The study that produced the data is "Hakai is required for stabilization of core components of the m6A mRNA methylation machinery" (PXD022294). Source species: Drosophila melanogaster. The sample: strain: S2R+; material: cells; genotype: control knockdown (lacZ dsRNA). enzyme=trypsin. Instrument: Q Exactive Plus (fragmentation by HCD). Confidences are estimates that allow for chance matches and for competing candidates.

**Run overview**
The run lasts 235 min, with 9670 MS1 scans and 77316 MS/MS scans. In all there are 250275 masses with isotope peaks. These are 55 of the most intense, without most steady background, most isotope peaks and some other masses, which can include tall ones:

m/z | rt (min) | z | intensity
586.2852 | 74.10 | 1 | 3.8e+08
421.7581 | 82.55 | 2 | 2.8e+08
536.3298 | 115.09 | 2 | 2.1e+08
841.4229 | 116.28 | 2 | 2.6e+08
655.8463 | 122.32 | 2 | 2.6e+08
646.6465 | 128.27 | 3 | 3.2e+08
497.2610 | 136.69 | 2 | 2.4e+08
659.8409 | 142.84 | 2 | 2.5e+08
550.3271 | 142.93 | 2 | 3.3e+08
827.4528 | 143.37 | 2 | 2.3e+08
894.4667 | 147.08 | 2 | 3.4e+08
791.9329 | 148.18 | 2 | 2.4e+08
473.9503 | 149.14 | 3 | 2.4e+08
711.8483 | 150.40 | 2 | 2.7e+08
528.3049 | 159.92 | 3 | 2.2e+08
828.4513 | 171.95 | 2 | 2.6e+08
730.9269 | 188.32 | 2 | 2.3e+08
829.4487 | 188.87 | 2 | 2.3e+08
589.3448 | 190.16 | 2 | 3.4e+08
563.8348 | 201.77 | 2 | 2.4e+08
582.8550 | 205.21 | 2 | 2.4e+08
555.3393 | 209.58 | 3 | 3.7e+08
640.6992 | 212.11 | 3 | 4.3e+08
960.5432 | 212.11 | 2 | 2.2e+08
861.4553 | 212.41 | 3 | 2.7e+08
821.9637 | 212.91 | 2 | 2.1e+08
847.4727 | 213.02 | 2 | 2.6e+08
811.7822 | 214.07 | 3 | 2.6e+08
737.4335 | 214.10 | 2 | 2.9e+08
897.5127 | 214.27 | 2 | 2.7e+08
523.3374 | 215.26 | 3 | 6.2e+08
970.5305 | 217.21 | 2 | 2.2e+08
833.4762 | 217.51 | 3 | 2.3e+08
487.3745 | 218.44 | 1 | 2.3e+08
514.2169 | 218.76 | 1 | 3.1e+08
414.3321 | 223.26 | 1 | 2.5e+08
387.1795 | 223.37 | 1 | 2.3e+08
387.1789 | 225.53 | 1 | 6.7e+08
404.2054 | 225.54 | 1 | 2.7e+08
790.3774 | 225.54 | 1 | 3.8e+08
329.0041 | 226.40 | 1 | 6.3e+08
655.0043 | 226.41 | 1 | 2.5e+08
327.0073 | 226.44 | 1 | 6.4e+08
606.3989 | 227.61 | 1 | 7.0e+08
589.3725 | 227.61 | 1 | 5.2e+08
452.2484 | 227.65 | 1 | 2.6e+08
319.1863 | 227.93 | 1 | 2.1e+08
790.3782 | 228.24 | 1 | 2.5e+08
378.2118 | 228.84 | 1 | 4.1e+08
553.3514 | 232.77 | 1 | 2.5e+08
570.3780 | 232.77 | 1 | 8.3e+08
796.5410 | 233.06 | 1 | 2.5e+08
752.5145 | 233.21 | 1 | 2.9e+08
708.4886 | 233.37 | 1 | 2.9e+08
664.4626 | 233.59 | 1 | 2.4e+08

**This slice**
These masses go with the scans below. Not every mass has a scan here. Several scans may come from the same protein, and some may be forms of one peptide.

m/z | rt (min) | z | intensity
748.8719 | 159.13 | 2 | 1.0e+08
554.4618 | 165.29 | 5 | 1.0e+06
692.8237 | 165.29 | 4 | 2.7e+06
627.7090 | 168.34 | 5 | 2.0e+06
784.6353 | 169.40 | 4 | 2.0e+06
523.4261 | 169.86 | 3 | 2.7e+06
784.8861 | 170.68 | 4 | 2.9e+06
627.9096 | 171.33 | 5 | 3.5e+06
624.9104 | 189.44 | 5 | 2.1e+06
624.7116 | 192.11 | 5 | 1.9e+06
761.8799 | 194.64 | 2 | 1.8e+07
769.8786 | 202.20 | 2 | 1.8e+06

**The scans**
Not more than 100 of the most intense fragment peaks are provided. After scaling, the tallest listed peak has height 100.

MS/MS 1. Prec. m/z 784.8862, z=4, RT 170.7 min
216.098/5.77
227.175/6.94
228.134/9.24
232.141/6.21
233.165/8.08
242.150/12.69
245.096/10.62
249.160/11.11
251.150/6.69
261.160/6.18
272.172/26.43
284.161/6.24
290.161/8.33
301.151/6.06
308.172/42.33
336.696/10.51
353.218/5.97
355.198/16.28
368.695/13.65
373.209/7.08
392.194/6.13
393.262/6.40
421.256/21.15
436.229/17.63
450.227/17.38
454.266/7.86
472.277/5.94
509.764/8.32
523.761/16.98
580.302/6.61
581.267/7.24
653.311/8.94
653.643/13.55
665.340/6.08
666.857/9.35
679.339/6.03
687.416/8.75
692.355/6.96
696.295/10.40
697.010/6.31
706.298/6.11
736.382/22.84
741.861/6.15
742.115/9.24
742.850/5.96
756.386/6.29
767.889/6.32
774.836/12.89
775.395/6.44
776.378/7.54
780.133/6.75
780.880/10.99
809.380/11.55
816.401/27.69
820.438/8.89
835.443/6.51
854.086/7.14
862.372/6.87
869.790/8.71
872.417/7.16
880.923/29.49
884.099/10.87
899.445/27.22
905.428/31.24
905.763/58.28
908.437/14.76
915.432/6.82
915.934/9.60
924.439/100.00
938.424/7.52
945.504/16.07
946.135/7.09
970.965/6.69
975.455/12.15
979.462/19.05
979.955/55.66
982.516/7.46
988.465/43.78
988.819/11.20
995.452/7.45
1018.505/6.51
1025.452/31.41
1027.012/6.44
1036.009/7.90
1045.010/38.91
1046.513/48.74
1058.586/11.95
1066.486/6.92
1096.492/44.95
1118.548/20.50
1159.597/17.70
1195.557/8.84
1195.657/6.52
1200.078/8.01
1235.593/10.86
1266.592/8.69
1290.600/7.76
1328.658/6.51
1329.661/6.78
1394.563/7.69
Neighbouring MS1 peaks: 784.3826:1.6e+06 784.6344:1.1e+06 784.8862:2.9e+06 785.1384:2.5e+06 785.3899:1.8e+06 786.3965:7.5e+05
Leading candidate: GLHLPM[+15.9949]AYFLQSEAC[+125.0477]HHLEESSKLPR as its M+2 isotope (firm)
From: E3 SUMO-protein ligase RanBP2 (Nup358, A0A0B4K7J2)
Labelled peaks: int(QS) 216.10; int(FL-CO) 233.17; int(LQ) 242.15; int(PM[+15.9949]) 245.10; int(LH) 251.15; int(FL) 261.16; y2 272.17; b3-H2O 290.16; b3 308.17; b7 2+ 368.70; a4 393.26; b4 421.26; b8 2+ 450.23; b9 2+ 523.76; b10 2+ 580.30; b6 665.34; y11 2+ 666.86; b12-NH3 2+ 679.34; y6 687.42; y17 3+ 697.01; b7 736.38; y24 4+ 741.86; y24 4+ 13C 742.12; parent-NH3 4+ 780.13; y12 2+ 780.88; y13 2+ 816.40; b8-CH4SO 835.44; y14-NH3 2+ 872.42; y14 2+ 880.92; b8 899.45; y22 3+ 905.43; y22 3+ 13C 905.76; y15-H2O 2+ 915.43; y15-NH3 2+ 915.93; y15 2+ 924.44; y8 945.50; y16-H2O 2+ 979.46; y16-NH3 2+ 979.96; b9-CH4SO 982.52; y16 2+ 988.47; y24 3+ 988.82; y17-H2O 2+ 1036.01; y17 2+ 1045.01; b9 1046.51; y9 1058.59; y18 2+ 1118.55; b10 1159.60; y19 2+ 1200.08; y20 2+ 1235.59

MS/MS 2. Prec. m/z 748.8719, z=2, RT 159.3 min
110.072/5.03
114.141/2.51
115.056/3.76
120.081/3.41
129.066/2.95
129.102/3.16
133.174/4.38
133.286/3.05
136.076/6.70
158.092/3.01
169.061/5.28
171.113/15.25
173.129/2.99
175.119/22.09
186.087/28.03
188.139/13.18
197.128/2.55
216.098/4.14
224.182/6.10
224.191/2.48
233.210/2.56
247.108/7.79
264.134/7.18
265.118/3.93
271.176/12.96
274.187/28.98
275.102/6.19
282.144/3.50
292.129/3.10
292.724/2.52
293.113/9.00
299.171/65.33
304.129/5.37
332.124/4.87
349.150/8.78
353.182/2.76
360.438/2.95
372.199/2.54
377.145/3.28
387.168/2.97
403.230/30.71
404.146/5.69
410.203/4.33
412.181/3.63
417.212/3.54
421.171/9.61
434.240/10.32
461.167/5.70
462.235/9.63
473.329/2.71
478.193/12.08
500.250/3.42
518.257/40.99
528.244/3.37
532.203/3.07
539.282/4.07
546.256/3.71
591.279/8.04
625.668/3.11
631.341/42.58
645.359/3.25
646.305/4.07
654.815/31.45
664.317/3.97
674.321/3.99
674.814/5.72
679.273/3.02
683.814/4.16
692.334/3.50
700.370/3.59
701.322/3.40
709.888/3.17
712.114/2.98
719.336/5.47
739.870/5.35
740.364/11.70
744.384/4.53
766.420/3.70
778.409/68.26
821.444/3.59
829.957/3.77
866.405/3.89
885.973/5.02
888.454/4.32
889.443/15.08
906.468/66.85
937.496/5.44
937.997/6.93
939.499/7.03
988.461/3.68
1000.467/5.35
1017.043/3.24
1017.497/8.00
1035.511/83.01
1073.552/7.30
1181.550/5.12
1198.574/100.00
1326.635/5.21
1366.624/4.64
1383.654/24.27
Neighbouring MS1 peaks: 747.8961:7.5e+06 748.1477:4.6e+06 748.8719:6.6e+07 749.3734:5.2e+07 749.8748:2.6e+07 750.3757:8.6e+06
Leading candidate: IGQYEQFLDEVR (firm)
From: E3 SUMO-protein ligase RanBP2 (Nup358, A0A0B4K7J2)
Labelled peaks: Imm-F 120.08; Imm-Y 136.08; y1-NH3 158.09; b2 171.11; y1 175.12; int(GQ) 186.09; int(QY-CO) 264.13; int(YE-CO) 265.12; a3 271.18; y2 274.19; int(YE-H2O) 275.10; b3-NH3 282.14; int(QY) 292.13; int(YE) 293.11; b3 299.17; int(GQY) 349.15; y3 403.23; int(QYE) 421.17; a4 434.24; b4 462.24; int(GQYE) 478.19; y4-H2O 500.25; y4 518.26; b5 591.28; y5 631.34; y10-H2O 2+ 654.82; y11-NH3 2+ 683.81; y11 2+ 692.33; b6-H2O 701.32; b6 719.34; parent-H2O 2+ 739.87; parent-NH3 2+ 740.36; y6 778.41; b7 866.41; y7-H2O 888.45; y7-NH3 889.44; y7 906.47; y8-H2O 1017.50; y8 1035.51; y9-NH3 1181.55; y9 1198.57; y10 1326.64; y11-NH3 1366.62; y11 1383.65

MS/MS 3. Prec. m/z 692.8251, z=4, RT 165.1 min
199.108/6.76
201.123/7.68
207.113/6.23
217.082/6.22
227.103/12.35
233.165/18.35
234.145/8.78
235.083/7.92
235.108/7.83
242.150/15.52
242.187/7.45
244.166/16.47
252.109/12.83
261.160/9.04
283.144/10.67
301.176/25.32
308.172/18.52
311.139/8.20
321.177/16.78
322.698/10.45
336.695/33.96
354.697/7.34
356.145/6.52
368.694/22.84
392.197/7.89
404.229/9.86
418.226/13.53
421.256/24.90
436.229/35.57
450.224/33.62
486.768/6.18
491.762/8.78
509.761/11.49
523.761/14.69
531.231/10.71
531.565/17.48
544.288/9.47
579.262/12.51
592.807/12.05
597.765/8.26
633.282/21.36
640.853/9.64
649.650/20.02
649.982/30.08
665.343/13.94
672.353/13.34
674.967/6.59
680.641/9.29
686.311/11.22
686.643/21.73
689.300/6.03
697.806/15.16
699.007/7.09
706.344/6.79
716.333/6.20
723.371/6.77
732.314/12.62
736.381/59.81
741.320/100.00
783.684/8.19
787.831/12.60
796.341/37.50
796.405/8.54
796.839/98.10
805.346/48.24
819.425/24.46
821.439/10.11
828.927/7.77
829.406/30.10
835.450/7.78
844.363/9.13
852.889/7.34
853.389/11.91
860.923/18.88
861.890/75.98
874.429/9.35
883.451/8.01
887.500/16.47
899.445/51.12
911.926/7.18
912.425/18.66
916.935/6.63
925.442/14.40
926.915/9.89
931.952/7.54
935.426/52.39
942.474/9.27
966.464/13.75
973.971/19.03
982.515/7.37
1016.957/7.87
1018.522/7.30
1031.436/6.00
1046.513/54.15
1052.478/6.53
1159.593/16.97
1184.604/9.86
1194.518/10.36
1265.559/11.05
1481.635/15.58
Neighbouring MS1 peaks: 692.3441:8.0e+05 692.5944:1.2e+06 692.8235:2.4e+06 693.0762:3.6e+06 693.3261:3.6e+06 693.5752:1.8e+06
Leading candidate: GLHLPM[+15.9949]AYFLQSEAC[+125.0477]HHLEESSK (firm)
From: E3 SUMO-protein ligase RanBP2 (Nup358, A0A0B4K7J2)
Labelled peaks: int(AY-CO) 207.11; int(SE) 217.08; int(FL-CO) 233.17; y2 234.15; int(AY) 235.11; int(LQ) 242.15; int(FL) 261.16; int(YF-CO) 283.14; b3 308.17; int(YF) 311.14; y3 321.18; b7 2+ 368.69; b4 421.26; y4 450.22; b9 2+ 523.76; y5 579.26; y9 2+ 597.77; y10 2+ 633.28; b6 665.34; y11 2+ 697.81; y12-H2O 2+ 732.31; b7 736.38; y12 2+ 741.32; y13-H2O 2+ 796.34; y13-NH3 2+ 796.84; y13 2+ 805.35; y7 829.41; b8-CH4SO 835.45; y14-H2O 2+ 852.89; y14-H2O 2+ 13C 853.39; y14 2+ 861.89; b8 899.45; y15-NH3 2+ 926.92; y15 2+ 935.43; y8 966.46; b9-CH4SO 982.52; y16 2+ 1016.96; a9 1018.52; b9 1046.51; y17 2+ 1052.48; b10 1159.59; y9 1194.52; y10 1265.56; y12 1481.64

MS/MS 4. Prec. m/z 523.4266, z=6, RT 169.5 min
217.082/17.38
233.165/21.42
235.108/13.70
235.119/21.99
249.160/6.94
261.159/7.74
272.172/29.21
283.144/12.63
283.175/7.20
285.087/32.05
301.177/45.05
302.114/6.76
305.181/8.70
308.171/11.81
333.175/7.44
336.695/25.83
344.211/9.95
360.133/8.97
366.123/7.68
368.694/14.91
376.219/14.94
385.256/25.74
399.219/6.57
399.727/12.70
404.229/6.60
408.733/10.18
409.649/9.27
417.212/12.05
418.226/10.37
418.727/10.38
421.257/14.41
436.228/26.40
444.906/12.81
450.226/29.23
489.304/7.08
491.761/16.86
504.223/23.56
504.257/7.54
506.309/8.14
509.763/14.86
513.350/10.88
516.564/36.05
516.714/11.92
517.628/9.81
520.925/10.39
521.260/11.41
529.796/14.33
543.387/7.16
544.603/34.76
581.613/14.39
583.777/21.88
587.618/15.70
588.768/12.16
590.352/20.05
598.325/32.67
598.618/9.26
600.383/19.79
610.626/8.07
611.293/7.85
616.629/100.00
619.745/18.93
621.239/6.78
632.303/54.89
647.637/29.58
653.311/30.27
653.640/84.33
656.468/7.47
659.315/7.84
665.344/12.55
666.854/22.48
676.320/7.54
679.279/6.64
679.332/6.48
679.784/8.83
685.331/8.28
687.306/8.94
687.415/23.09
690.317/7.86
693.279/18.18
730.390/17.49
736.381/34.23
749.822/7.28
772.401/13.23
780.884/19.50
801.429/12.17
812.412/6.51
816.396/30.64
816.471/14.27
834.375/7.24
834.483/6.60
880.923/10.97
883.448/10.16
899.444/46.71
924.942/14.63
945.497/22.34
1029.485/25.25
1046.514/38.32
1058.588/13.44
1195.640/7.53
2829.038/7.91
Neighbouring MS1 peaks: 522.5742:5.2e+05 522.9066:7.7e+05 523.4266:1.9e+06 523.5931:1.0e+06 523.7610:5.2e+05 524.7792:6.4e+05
Leading candidate: GLHLPM[+15.9949]AYFLQSEAC[+125.0477]HHLEESSKLPR as its M+1 isotope (firm)
From: E3 SUMO-protein ligase RanBP2 (Nup358, A0A0B4K7J2)
Labelled peaks: int(SE) 217.08; int(FL-CO) 233.17; int(AY) 235.11; int(FL) 261.16; y2 272.17; b3 308.17; b6 2+ 333.18; y6 2+ 344.21; int(C[+125.0477]H) 366.12; b7 2+ 368.69; y3 385.26; y10 3+ 399.22; y7-H2O 2+ 399.73; y7 2+ 408.73; b4 421.26; y11 3+ 444.91; b8 2+ 450.23; y4 513.35; y12 3+ 520.93; y12 3+ 13C 521.26; y9 2+ 529.80; y13 3+ 544.60; y14 3+ 587.62; y10 2+ 598.33; y5 600.38; y15 3+ 616.63; y16 3+ 659.32; b6 665.34; y11 2+ 666.85; b12-NH3 2+ 679.33; y6 687.42; b7 736.38; y12 2+ 780.88; y13 2+ 816.40; y14 2+ 880.92; b8 899.44; y8 945.50; b9 1046.51; y9 1058.59; y10 1195.64

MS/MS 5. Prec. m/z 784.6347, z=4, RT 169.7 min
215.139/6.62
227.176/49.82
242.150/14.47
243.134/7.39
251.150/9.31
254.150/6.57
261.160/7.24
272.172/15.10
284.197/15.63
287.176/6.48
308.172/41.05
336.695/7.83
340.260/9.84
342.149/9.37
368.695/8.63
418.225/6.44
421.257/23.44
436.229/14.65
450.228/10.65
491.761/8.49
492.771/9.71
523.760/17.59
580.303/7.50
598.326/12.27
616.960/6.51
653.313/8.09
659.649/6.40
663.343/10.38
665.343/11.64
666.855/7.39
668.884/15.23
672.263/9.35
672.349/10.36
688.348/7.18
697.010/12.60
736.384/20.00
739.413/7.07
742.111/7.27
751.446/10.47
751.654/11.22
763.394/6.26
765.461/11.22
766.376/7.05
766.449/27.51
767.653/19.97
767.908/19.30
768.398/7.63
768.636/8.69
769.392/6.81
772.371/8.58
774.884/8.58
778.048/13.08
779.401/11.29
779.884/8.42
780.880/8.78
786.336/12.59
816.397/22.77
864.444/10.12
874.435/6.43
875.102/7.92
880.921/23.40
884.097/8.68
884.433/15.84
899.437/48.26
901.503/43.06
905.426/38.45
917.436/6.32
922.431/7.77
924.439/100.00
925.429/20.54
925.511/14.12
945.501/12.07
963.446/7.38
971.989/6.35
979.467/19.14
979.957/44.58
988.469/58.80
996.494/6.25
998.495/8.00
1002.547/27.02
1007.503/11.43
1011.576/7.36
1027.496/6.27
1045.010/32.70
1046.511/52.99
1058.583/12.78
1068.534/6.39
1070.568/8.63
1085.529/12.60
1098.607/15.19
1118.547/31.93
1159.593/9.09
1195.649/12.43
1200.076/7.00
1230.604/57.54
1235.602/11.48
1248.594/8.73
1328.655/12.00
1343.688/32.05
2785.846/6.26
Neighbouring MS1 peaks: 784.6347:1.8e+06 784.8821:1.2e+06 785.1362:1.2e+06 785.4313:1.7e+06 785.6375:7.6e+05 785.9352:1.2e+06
Leading candidate: GLHLPM[+15.9949]AYFLQSEAC[+125.0477]HHLEESSKLPR as its M+1 isotope (firm)
From: E3 SUMO-protein ligase RanBP2 (Nup358, A0A0B4K7J2)
Labelled peaks: int(LE-CO) 215.14; int(LQ) 242.15; int(LE) 243.13; int(LH) 251.15; int(FL) 261.16; y2 272.17; b3 308.17; b7 2+ 368.70; b4 421.26; b8 2+ 450.23; b9 2+ 523.76; b10 2+ 580.30; y10 2+ 598.33; b6 665.34; y11 2+ 666.86; y17 3+ 697.01; b7 736.38; y12-NH3 2+ 772.37; parent-H2O 4+ 779.88; y12 2+ 780.88; y13 2+ 816.40; y14 2+ 880.92; b8 899.44; y22 3+ 905.43; b23 3+ 917.44; y15 2+ 924.44; y8 945.50; y16-H2O 2+ 979.47; y16-NH3 2+ 979.96; y16 2+ 988.47; y17 2+ 1045.01; b9 1046.51; y9 1058.58; y18 2+ 1118.55; b10 1159.59; y10 1195.65; y19 2+ 1200.08; y20 2+ 1235.60

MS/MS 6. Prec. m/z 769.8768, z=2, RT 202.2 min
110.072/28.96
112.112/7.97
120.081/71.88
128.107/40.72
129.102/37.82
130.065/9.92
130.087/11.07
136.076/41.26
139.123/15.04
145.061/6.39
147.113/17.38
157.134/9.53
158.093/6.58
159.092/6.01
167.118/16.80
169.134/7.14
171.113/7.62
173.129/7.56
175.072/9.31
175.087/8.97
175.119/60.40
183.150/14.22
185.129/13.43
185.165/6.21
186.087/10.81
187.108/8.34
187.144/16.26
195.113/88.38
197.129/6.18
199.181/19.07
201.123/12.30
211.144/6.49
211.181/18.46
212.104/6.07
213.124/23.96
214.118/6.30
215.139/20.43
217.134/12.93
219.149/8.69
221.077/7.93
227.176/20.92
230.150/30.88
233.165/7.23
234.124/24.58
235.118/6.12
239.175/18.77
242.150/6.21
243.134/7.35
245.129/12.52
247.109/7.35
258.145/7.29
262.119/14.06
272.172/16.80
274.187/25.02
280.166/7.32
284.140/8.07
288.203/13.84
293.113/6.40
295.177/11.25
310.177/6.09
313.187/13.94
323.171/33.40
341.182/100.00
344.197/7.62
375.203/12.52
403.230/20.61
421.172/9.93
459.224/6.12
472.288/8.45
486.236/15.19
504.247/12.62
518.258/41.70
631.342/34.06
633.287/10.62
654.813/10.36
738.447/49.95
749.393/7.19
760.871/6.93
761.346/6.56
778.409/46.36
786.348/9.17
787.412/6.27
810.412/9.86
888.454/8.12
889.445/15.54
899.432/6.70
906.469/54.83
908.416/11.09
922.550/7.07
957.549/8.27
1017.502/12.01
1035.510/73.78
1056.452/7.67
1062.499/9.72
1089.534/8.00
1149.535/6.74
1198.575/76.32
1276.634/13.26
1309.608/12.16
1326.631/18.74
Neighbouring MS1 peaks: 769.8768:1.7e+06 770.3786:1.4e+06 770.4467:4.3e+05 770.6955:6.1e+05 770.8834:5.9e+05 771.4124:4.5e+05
Compared with scan 2, the neutral mass is about 42.01 Da heavier. The peaks in common include that scan's y3, y4, y5, y6, y7, y8, y9 and y10. Shifted by that mass: scan 2's b2 to 213.12, b3 to 341.18, b4 to 504.25, b5 to 633.29, b6 to 761.35.
Leading candidate: [+42.0106]-IGQYEQFLDEVR (fair)
From: E3 SUMO-protein ligase RanBP2 (Nup358, A0A0B4K7J2), if the peptide is right
Labelled peaks: Imm-F 120.08; a1 128.11; Imm-Y 136.08; y1-NH3 158.09; y1 175.12; a2 185.13; int(GQ) 186.09; b2-H2O 195.11; b2 213.12; y2 274.19; int(YE) 293.11; a3 313.19; b3-H2O 323.17; b3 341.18; y3 403.23; int(QYE) 421.17; b4-H2O 486.24; b4 504.25; y4 518.26; y5 631.34; b5 633.29; y10-H2O 2+ 654.81; parent-H2O 2+ 760.87; b6 761.35; y6 778.41; y7-H2O 888.45; y7-NH3 889.45; y7 906.47; b7 908.42; y8-H2O 1017.50; y8 1035.51; y9 1198.58; y10-NH3 1309.61; y10 1326.63

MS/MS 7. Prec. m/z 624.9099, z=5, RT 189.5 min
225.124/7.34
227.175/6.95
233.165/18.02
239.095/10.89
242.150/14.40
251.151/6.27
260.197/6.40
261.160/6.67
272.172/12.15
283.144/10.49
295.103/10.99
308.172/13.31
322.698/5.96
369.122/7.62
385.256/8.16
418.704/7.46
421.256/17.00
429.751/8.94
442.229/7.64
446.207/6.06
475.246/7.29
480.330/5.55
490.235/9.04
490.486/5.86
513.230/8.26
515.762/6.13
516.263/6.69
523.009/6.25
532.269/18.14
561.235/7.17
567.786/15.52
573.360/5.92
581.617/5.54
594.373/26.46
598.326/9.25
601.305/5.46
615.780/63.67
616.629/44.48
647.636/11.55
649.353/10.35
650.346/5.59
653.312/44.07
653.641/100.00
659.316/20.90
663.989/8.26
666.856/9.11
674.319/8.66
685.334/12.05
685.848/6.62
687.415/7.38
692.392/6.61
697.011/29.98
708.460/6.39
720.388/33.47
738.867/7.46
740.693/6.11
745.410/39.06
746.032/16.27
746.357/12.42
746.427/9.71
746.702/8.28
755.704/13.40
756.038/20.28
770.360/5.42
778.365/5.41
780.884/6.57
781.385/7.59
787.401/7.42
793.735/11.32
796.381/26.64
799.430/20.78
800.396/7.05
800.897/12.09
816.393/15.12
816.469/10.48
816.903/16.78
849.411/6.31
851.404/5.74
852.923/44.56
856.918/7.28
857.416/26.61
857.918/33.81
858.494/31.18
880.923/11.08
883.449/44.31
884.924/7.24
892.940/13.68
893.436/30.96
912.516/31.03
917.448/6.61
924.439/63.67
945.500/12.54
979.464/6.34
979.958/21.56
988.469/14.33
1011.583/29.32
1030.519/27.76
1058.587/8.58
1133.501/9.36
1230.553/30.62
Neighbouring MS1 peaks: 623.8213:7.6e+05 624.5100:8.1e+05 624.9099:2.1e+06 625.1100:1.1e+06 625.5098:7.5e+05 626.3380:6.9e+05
Leading candidate: GLHLPMAYFLQSEAC[+125.0477]HHLEESSKLPR as its M+2 isotope (firm)
From: E3 SUMO-protein ligase RanBP2 (Nup358, A0A0B4K7J2)
Labelled peaks: y2 272.17; b3 308.17; y3 385.26; b4 421.26; b8 2+ 442.23; b9 2+ 515.76; b9 2+ 13C 516.26; y10 2+ 598.33; y15 3+ 616.63; b6 649.35; y16 3+ 659.32; y11 2+ 666.86; y6 687.42; a7 692.39; y17 3+ 697.01; b7 720.39; y18 3+ 746.03; y12 2+ 780.88; y12 2+ 13C 781.39; y7-NH3 799.43; y14 2+ 880.92; b8 883.45; y15 2+ 924.44; y8 945.50; y16-H2O 2+ 979.46; y16-NH3 2+ 979.96; y16 2+ 988.47; b9 1030.52; y9 1058.59

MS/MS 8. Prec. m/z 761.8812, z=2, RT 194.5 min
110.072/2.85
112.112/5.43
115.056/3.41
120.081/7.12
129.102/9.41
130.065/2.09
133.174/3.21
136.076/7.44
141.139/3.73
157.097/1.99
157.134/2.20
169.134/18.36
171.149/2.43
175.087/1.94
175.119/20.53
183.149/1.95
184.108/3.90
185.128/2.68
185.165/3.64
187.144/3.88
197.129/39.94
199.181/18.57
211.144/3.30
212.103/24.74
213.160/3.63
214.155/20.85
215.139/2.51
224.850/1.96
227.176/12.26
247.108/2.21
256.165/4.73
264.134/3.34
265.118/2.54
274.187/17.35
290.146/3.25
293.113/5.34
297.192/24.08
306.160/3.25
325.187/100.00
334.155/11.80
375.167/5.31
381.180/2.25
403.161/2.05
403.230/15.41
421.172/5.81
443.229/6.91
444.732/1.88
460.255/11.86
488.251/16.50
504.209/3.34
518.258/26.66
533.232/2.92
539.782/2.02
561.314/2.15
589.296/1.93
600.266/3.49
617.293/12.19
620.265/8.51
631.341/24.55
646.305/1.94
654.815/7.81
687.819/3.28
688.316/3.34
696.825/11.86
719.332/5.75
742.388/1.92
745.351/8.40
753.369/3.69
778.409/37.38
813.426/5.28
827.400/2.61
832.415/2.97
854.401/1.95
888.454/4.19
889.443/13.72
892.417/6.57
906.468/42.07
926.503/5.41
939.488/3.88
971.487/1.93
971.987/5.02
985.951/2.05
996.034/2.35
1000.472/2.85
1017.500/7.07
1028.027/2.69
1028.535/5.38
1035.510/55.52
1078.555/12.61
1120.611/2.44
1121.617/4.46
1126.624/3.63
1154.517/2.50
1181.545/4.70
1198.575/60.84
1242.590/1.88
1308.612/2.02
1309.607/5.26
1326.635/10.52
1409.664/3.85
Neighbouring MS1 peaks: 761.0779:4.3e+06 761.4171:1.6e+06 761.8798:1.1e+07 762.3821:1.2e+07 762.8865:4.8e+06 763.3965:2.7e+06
Against scan 2, the neutral mass is about 26.02 Da heavier. Shared peaks include scan 2's y3, y4, y5, y6, y7, y8, y9 and y10. Shifted by that mass: scan 2's b2 to 197.13, b3 to 325.19, b4 to 488.25, b5 to 617.29, b6 to 745.35.
Leading candidate: [+26.0157]-IGQYEQFLDEVR (good)
From: E3 SUMO-protein ligase RanBP2 (Nup358, A0A0B4K7J2)
Labelled peaks: a1 112.11; Imm-F 120.08; Imm-Y 136.08; a2 169.13; y1 175.12; b2 197.13; int(YE-CO) 265.12; y2 274.19; int(YE) 293.11; a3 297.19; b3 325.19; int(QYE-H2O) 403.16; y3 403.23; int(QYE) 421.17; y7-H2O 2+ 444.73; a4 460.26; b4 488.25; y4 518.26; a5 589.30; b5-NH3 600.27; b5 617.29; y5 631.34; y10-H2O 2+ 654.82; b6 745.35; parent-NH3 2+ 753.37; y6 778.41; y7-H2O 888.45; y7-NH3 889.44; b7 892.42; y7 906.47; y8-H2O 1017.50; y8 1035.51; y9-NH3 1181.55; y9 1198.58; y10-H2O 1308.61; y10-NH3 1309.61; y10 1326.64

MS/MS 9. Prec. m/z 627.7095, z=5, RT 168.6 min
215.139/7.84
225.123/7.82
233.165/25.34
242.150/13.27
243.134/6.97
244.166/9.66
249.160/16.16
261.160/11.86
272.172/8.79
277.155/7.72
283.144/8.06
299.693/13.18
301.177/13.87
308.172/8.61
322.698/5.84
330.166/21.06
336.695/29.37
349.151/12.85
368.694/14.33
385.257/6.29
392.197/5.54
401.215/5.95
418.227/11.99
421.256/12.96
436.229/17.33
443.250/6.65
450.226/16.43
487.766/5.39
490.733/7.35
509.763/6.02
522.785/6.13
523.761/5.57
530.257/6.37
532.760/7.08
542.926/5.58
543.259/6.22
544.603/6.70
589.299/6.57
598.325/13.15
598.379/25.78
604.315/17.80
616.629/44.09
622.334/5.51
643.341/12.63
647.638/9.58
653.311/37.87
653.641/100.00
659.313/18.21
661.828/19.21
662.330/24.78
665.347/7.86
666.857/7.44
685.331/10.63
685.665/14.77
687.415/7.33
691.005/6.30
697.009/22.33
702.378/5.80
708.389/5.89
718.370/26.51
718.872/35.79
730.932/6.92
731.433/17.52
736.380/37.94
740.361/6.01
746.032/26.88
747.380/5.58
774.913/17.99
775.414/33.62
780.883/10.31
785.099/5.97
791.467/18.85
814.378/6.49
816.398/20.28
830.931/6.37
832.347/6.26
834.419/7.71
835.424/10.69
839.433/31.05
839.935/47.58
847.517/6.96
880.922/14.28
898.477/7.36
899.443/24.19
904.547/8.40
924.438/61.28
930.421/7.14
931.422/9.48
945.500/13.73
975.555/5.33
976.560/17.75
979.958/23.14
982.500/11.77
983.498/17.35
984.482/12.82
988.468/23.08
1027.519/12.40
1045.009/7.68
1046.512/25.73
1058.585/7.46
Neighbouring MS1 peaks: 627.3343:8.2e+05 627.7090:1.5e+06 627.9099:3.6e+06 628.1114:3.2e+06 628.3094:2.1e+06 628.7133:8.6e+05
Relative to scan 3, the neutral mass is about 366.24 Da heavier. Recurring here: scan 3's b3, b4, b6, b7, b7 2+, b8, b9 and b9 2+. Shifted by that mass, divided by the ion's charge: that scan's y3 to 687.42 (y6 here), y5 to 945.50 (y8 here), y9 2+ to 780.88 (y12 2+ here), y10 2+ to 816.40 (y13 2+ here), y11 2+ to 880.92 (y14 2+ here).
Leading candidate: GLHLPM[+15.9949]AYFLQSEAC[+125.0477]HHLEESSKLPR (firm)
From: E3 SUMO-protein ligase RanBP2 (Nup358, A0A0B4K7J2)
Labelled peaks: y2 272.17; b3 308.17; b7 2+ 368.69; y3 385.26; b4 421.26; b8 2+ 450.23; b9 2+ 523.76; y13 3+ 544.60; y10 2+ 598.33; y15 3+ 616.63; y16 3+ 659.31; b6 665.35; y11 2+ 666.86; y6 687.42; y17 3+ 697.01; a7 708.39; b7-H2O 718.37; b7 736.38; y18 3+ 746.03; y12 2+ 780.88; y13 2+ 816.40; y14 2+ 880.92; b8 899.44; y15 2+ 924.44; y8 945.50; y16-NH3 2+ 979.96; y16 2+ 988.47; y17 2+ 1045.01; b9 1046.51; y9 1058.59
Probably mixed in: SLELLDYAYPDPAVRR, 3+, precursor 626.66. Ions: b3 330.17; b4 443.25; y5 598.38; b7 834.42

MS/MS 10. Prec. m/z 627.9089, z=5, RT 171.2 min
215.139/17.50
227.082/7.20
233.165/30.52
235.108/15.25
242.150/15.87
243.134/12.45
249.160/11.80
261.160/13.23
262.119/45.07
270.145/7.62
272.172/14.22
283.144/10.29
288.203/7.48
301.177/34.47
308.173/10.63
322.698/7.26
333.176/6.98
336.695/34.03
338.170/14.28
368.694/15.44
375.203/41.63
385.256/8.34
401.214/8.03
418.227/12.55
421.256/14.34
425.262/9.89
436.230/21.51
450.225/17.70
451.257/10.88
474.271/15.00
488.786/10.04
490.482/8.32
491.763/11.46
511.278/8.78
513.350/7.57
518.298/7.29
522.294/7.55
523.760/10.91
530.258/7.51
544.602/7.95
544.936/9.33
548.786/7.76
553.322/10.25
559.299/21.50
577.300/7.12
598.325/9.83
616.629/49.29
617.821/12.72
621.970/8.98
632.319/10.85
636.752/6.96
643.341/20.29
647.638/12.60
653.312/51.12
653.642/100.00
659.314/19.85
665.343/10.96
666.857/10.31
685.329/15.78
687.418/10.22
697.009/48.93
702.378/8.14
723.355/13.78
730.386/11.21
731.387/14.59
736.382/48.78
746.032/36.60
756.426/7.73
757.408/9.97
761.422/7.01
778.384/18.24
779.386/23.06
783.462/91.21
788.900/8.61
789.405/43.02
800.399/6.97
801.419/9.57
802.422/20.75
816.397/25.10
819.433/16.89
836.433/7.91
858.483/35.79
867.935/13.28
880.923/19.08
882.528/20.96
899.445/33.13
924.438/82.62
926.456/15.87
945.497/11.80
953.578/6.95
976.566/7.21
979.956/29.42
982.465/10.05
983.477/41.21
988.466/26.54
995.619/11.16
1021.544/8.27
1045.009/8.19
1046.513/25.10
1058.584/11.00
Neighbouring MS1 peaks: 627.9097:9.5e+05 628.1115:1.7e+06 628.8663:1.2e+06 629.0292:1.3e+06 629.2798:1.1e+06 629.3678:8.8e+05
Leading candidate: GLHLPM[+15.9949]AYFLQSEAC[+125.0477]HHLEESSKLPR as its M+1 isotope (firm)
From: E3 SUMO-protein ligase RanBP2 (Nup358, A0A0B4K7J2)
Labelled peaks: y2 272.17; b3 308.17; b6 2+ 333.18; b7 2+ 368.69; y3 385.26; b4 421.26; b8 2+ 450.23; y4 513.35; b9 2+ 523.76; y13 3+ 544.60; y13 3+ 13C 544.94; y10 2+ 598.33; y15 3+ 616.63; y16 3+ 659.31; b6 665.34; y11 2+ 666.86; y6 687.42; y17 3+ 697.01; b7 736.38; y18 3+ 746.03; y13 2+ 816.40; y14 2+ 880.92; b8 899.45; y15 2+ 924.44; y8 945.50; y16-NH3 2+ 979.96; y16 2+ 988.47; y17 2+ 1045.01; b9 1046.51; y9 1058.58

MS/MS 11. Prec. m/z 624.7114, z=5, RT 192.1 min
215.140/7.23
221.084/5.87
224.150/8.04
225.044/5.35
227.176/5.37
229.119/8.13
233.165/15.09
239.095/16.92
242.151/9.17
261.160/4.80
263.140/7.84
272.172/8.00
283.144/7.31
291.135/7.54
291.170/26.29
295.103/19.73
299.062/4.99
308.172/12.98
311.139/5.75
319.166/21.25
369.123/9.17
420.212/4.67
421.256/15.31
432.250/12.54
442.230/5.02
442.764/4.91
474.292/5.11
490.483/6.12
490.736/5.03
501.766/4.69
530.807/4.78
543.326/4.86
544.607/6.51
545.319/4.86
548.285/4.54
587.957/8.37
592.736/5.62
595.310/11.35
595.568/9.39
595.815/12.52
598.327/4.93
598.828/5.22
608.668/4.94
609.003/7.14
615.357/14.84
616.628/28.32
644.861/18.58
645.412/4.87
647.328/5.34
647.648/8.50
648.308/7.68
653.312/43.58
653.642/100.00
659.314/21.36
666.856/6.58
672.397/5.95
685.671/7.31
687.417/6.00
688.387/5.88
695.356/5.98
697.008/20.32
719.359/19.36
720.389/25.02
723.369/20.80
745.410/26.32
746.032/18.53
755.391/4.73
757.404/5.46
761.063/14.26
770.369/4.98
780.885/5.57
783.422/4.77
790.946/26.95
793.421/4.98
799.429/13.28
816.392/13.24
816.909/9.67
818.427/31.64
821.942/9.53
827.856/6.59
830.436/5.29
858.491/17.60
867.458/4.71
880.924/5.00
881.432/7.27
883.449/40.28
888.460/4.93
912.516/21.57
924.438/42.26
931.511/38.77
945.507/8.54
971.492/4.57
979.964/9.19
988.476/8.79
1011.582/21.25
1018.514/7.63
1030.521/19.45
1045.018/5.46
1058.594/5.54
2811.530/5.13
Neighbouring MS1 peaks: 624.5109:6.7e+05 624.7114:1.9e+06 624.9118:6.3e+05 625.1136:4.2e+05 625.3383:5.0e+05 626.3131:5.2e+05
Leading candidate: GLHLPMAYFLQSEAC[+125.0477]HHLEESSKLPR as its M+1 isotope (firm)
From: E3 SUMO-protein ligase RanBP2 (Nup358, A0A0B4K7J2)
Labelled peaks: y2 272.17; b3 308.17; b4 421.26; b8 2+ 442.23; y13 3+ 544.61; y10 2+ 598.33; y10 2+ 13C 598.83; y15 3+ 616.63; y16 3+ 659.31; y11 2+ 666.86; y6 687.42; y17 3+ 697.01; b7 720.39; y18 3+ 746.03; y12 2+ 780.89; y7-NH3 799.43; y13 2+ 816.39; y14 2+ 880.92; y14 2+ 13C 881.43; b8 883.45; y15 2+ 924.44; y8 945.51; y16-NH3 2+ 979.96; y16 2+ 988.48; b9 1030.52; y17 2+ 1045.02; y9 1058.59

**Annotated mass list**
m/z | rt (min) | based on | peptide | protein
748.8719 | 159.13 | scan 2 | IGQYEQFLDEVR | Nup358
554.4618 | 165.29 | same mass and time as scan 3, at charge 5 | GLHLPM[+15.9949]AYFLQSEAC[+125.0477]HHLEESSK | Nup358
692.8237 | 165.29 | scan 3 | GLHLPM[+15.9949]AYFLQSEAC[+125.0477]HHLEESSK | Nup358
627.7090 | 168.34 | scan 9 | GLHLPM[+15.9949]AYFLQSEAC[+125.0477]HHLEESSKLPR | Nup358
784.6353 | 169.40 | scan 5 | GLHLPM[+15.9949]AYFLQSEAC[+125.0477]HHLEESSKLPR as its M+1 isotope | Nup358
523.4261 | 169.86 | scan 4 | GLHLPM[+15.9949]AYFLQSEAC[+125.0477]HHLEESSKLPR as its M+1 isotope | Nup358
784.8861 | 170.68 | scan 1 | GLHLPM[+15.9949]AYFLQSEAC[+125.0477]HHLEESSKLPR as its M+2 isotope | Nup358
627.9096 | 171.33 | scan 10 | GLHLPM[+15.9949]AYFLQSEAC[+125.0477]HHLEESSKLPR as its M+1 isotope | Nup358
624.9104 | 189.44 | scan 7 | GLHLPMAYFLQSEAC[+125.0477]HHLEESSKLPR as its M+2 isotope | Nup358
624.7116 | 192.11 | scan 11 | GLHLPMAYFLQSEAC[+125.0477]HHLEESSKLPR as its M+1 isotope | Nup358
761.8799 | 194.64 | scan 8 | [+26.0157]-IGQYEQFLDEVR | Nup358
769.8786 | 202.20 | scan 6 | [+42.0106]-IGQYEQFLDEVR (uncertain) | Nup358, if the peptide is right

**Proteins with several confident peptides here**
- Scans 1, 2, 3, 4, 5, 7, 8, 9, 10 and 11: 3 peptides of E3 SUMO-protein ligase RanBP2 (Nup358, A0A0B4K7J2). These scans cover residues 722-759 of its 2718 residues. Scan 6 may belong here too.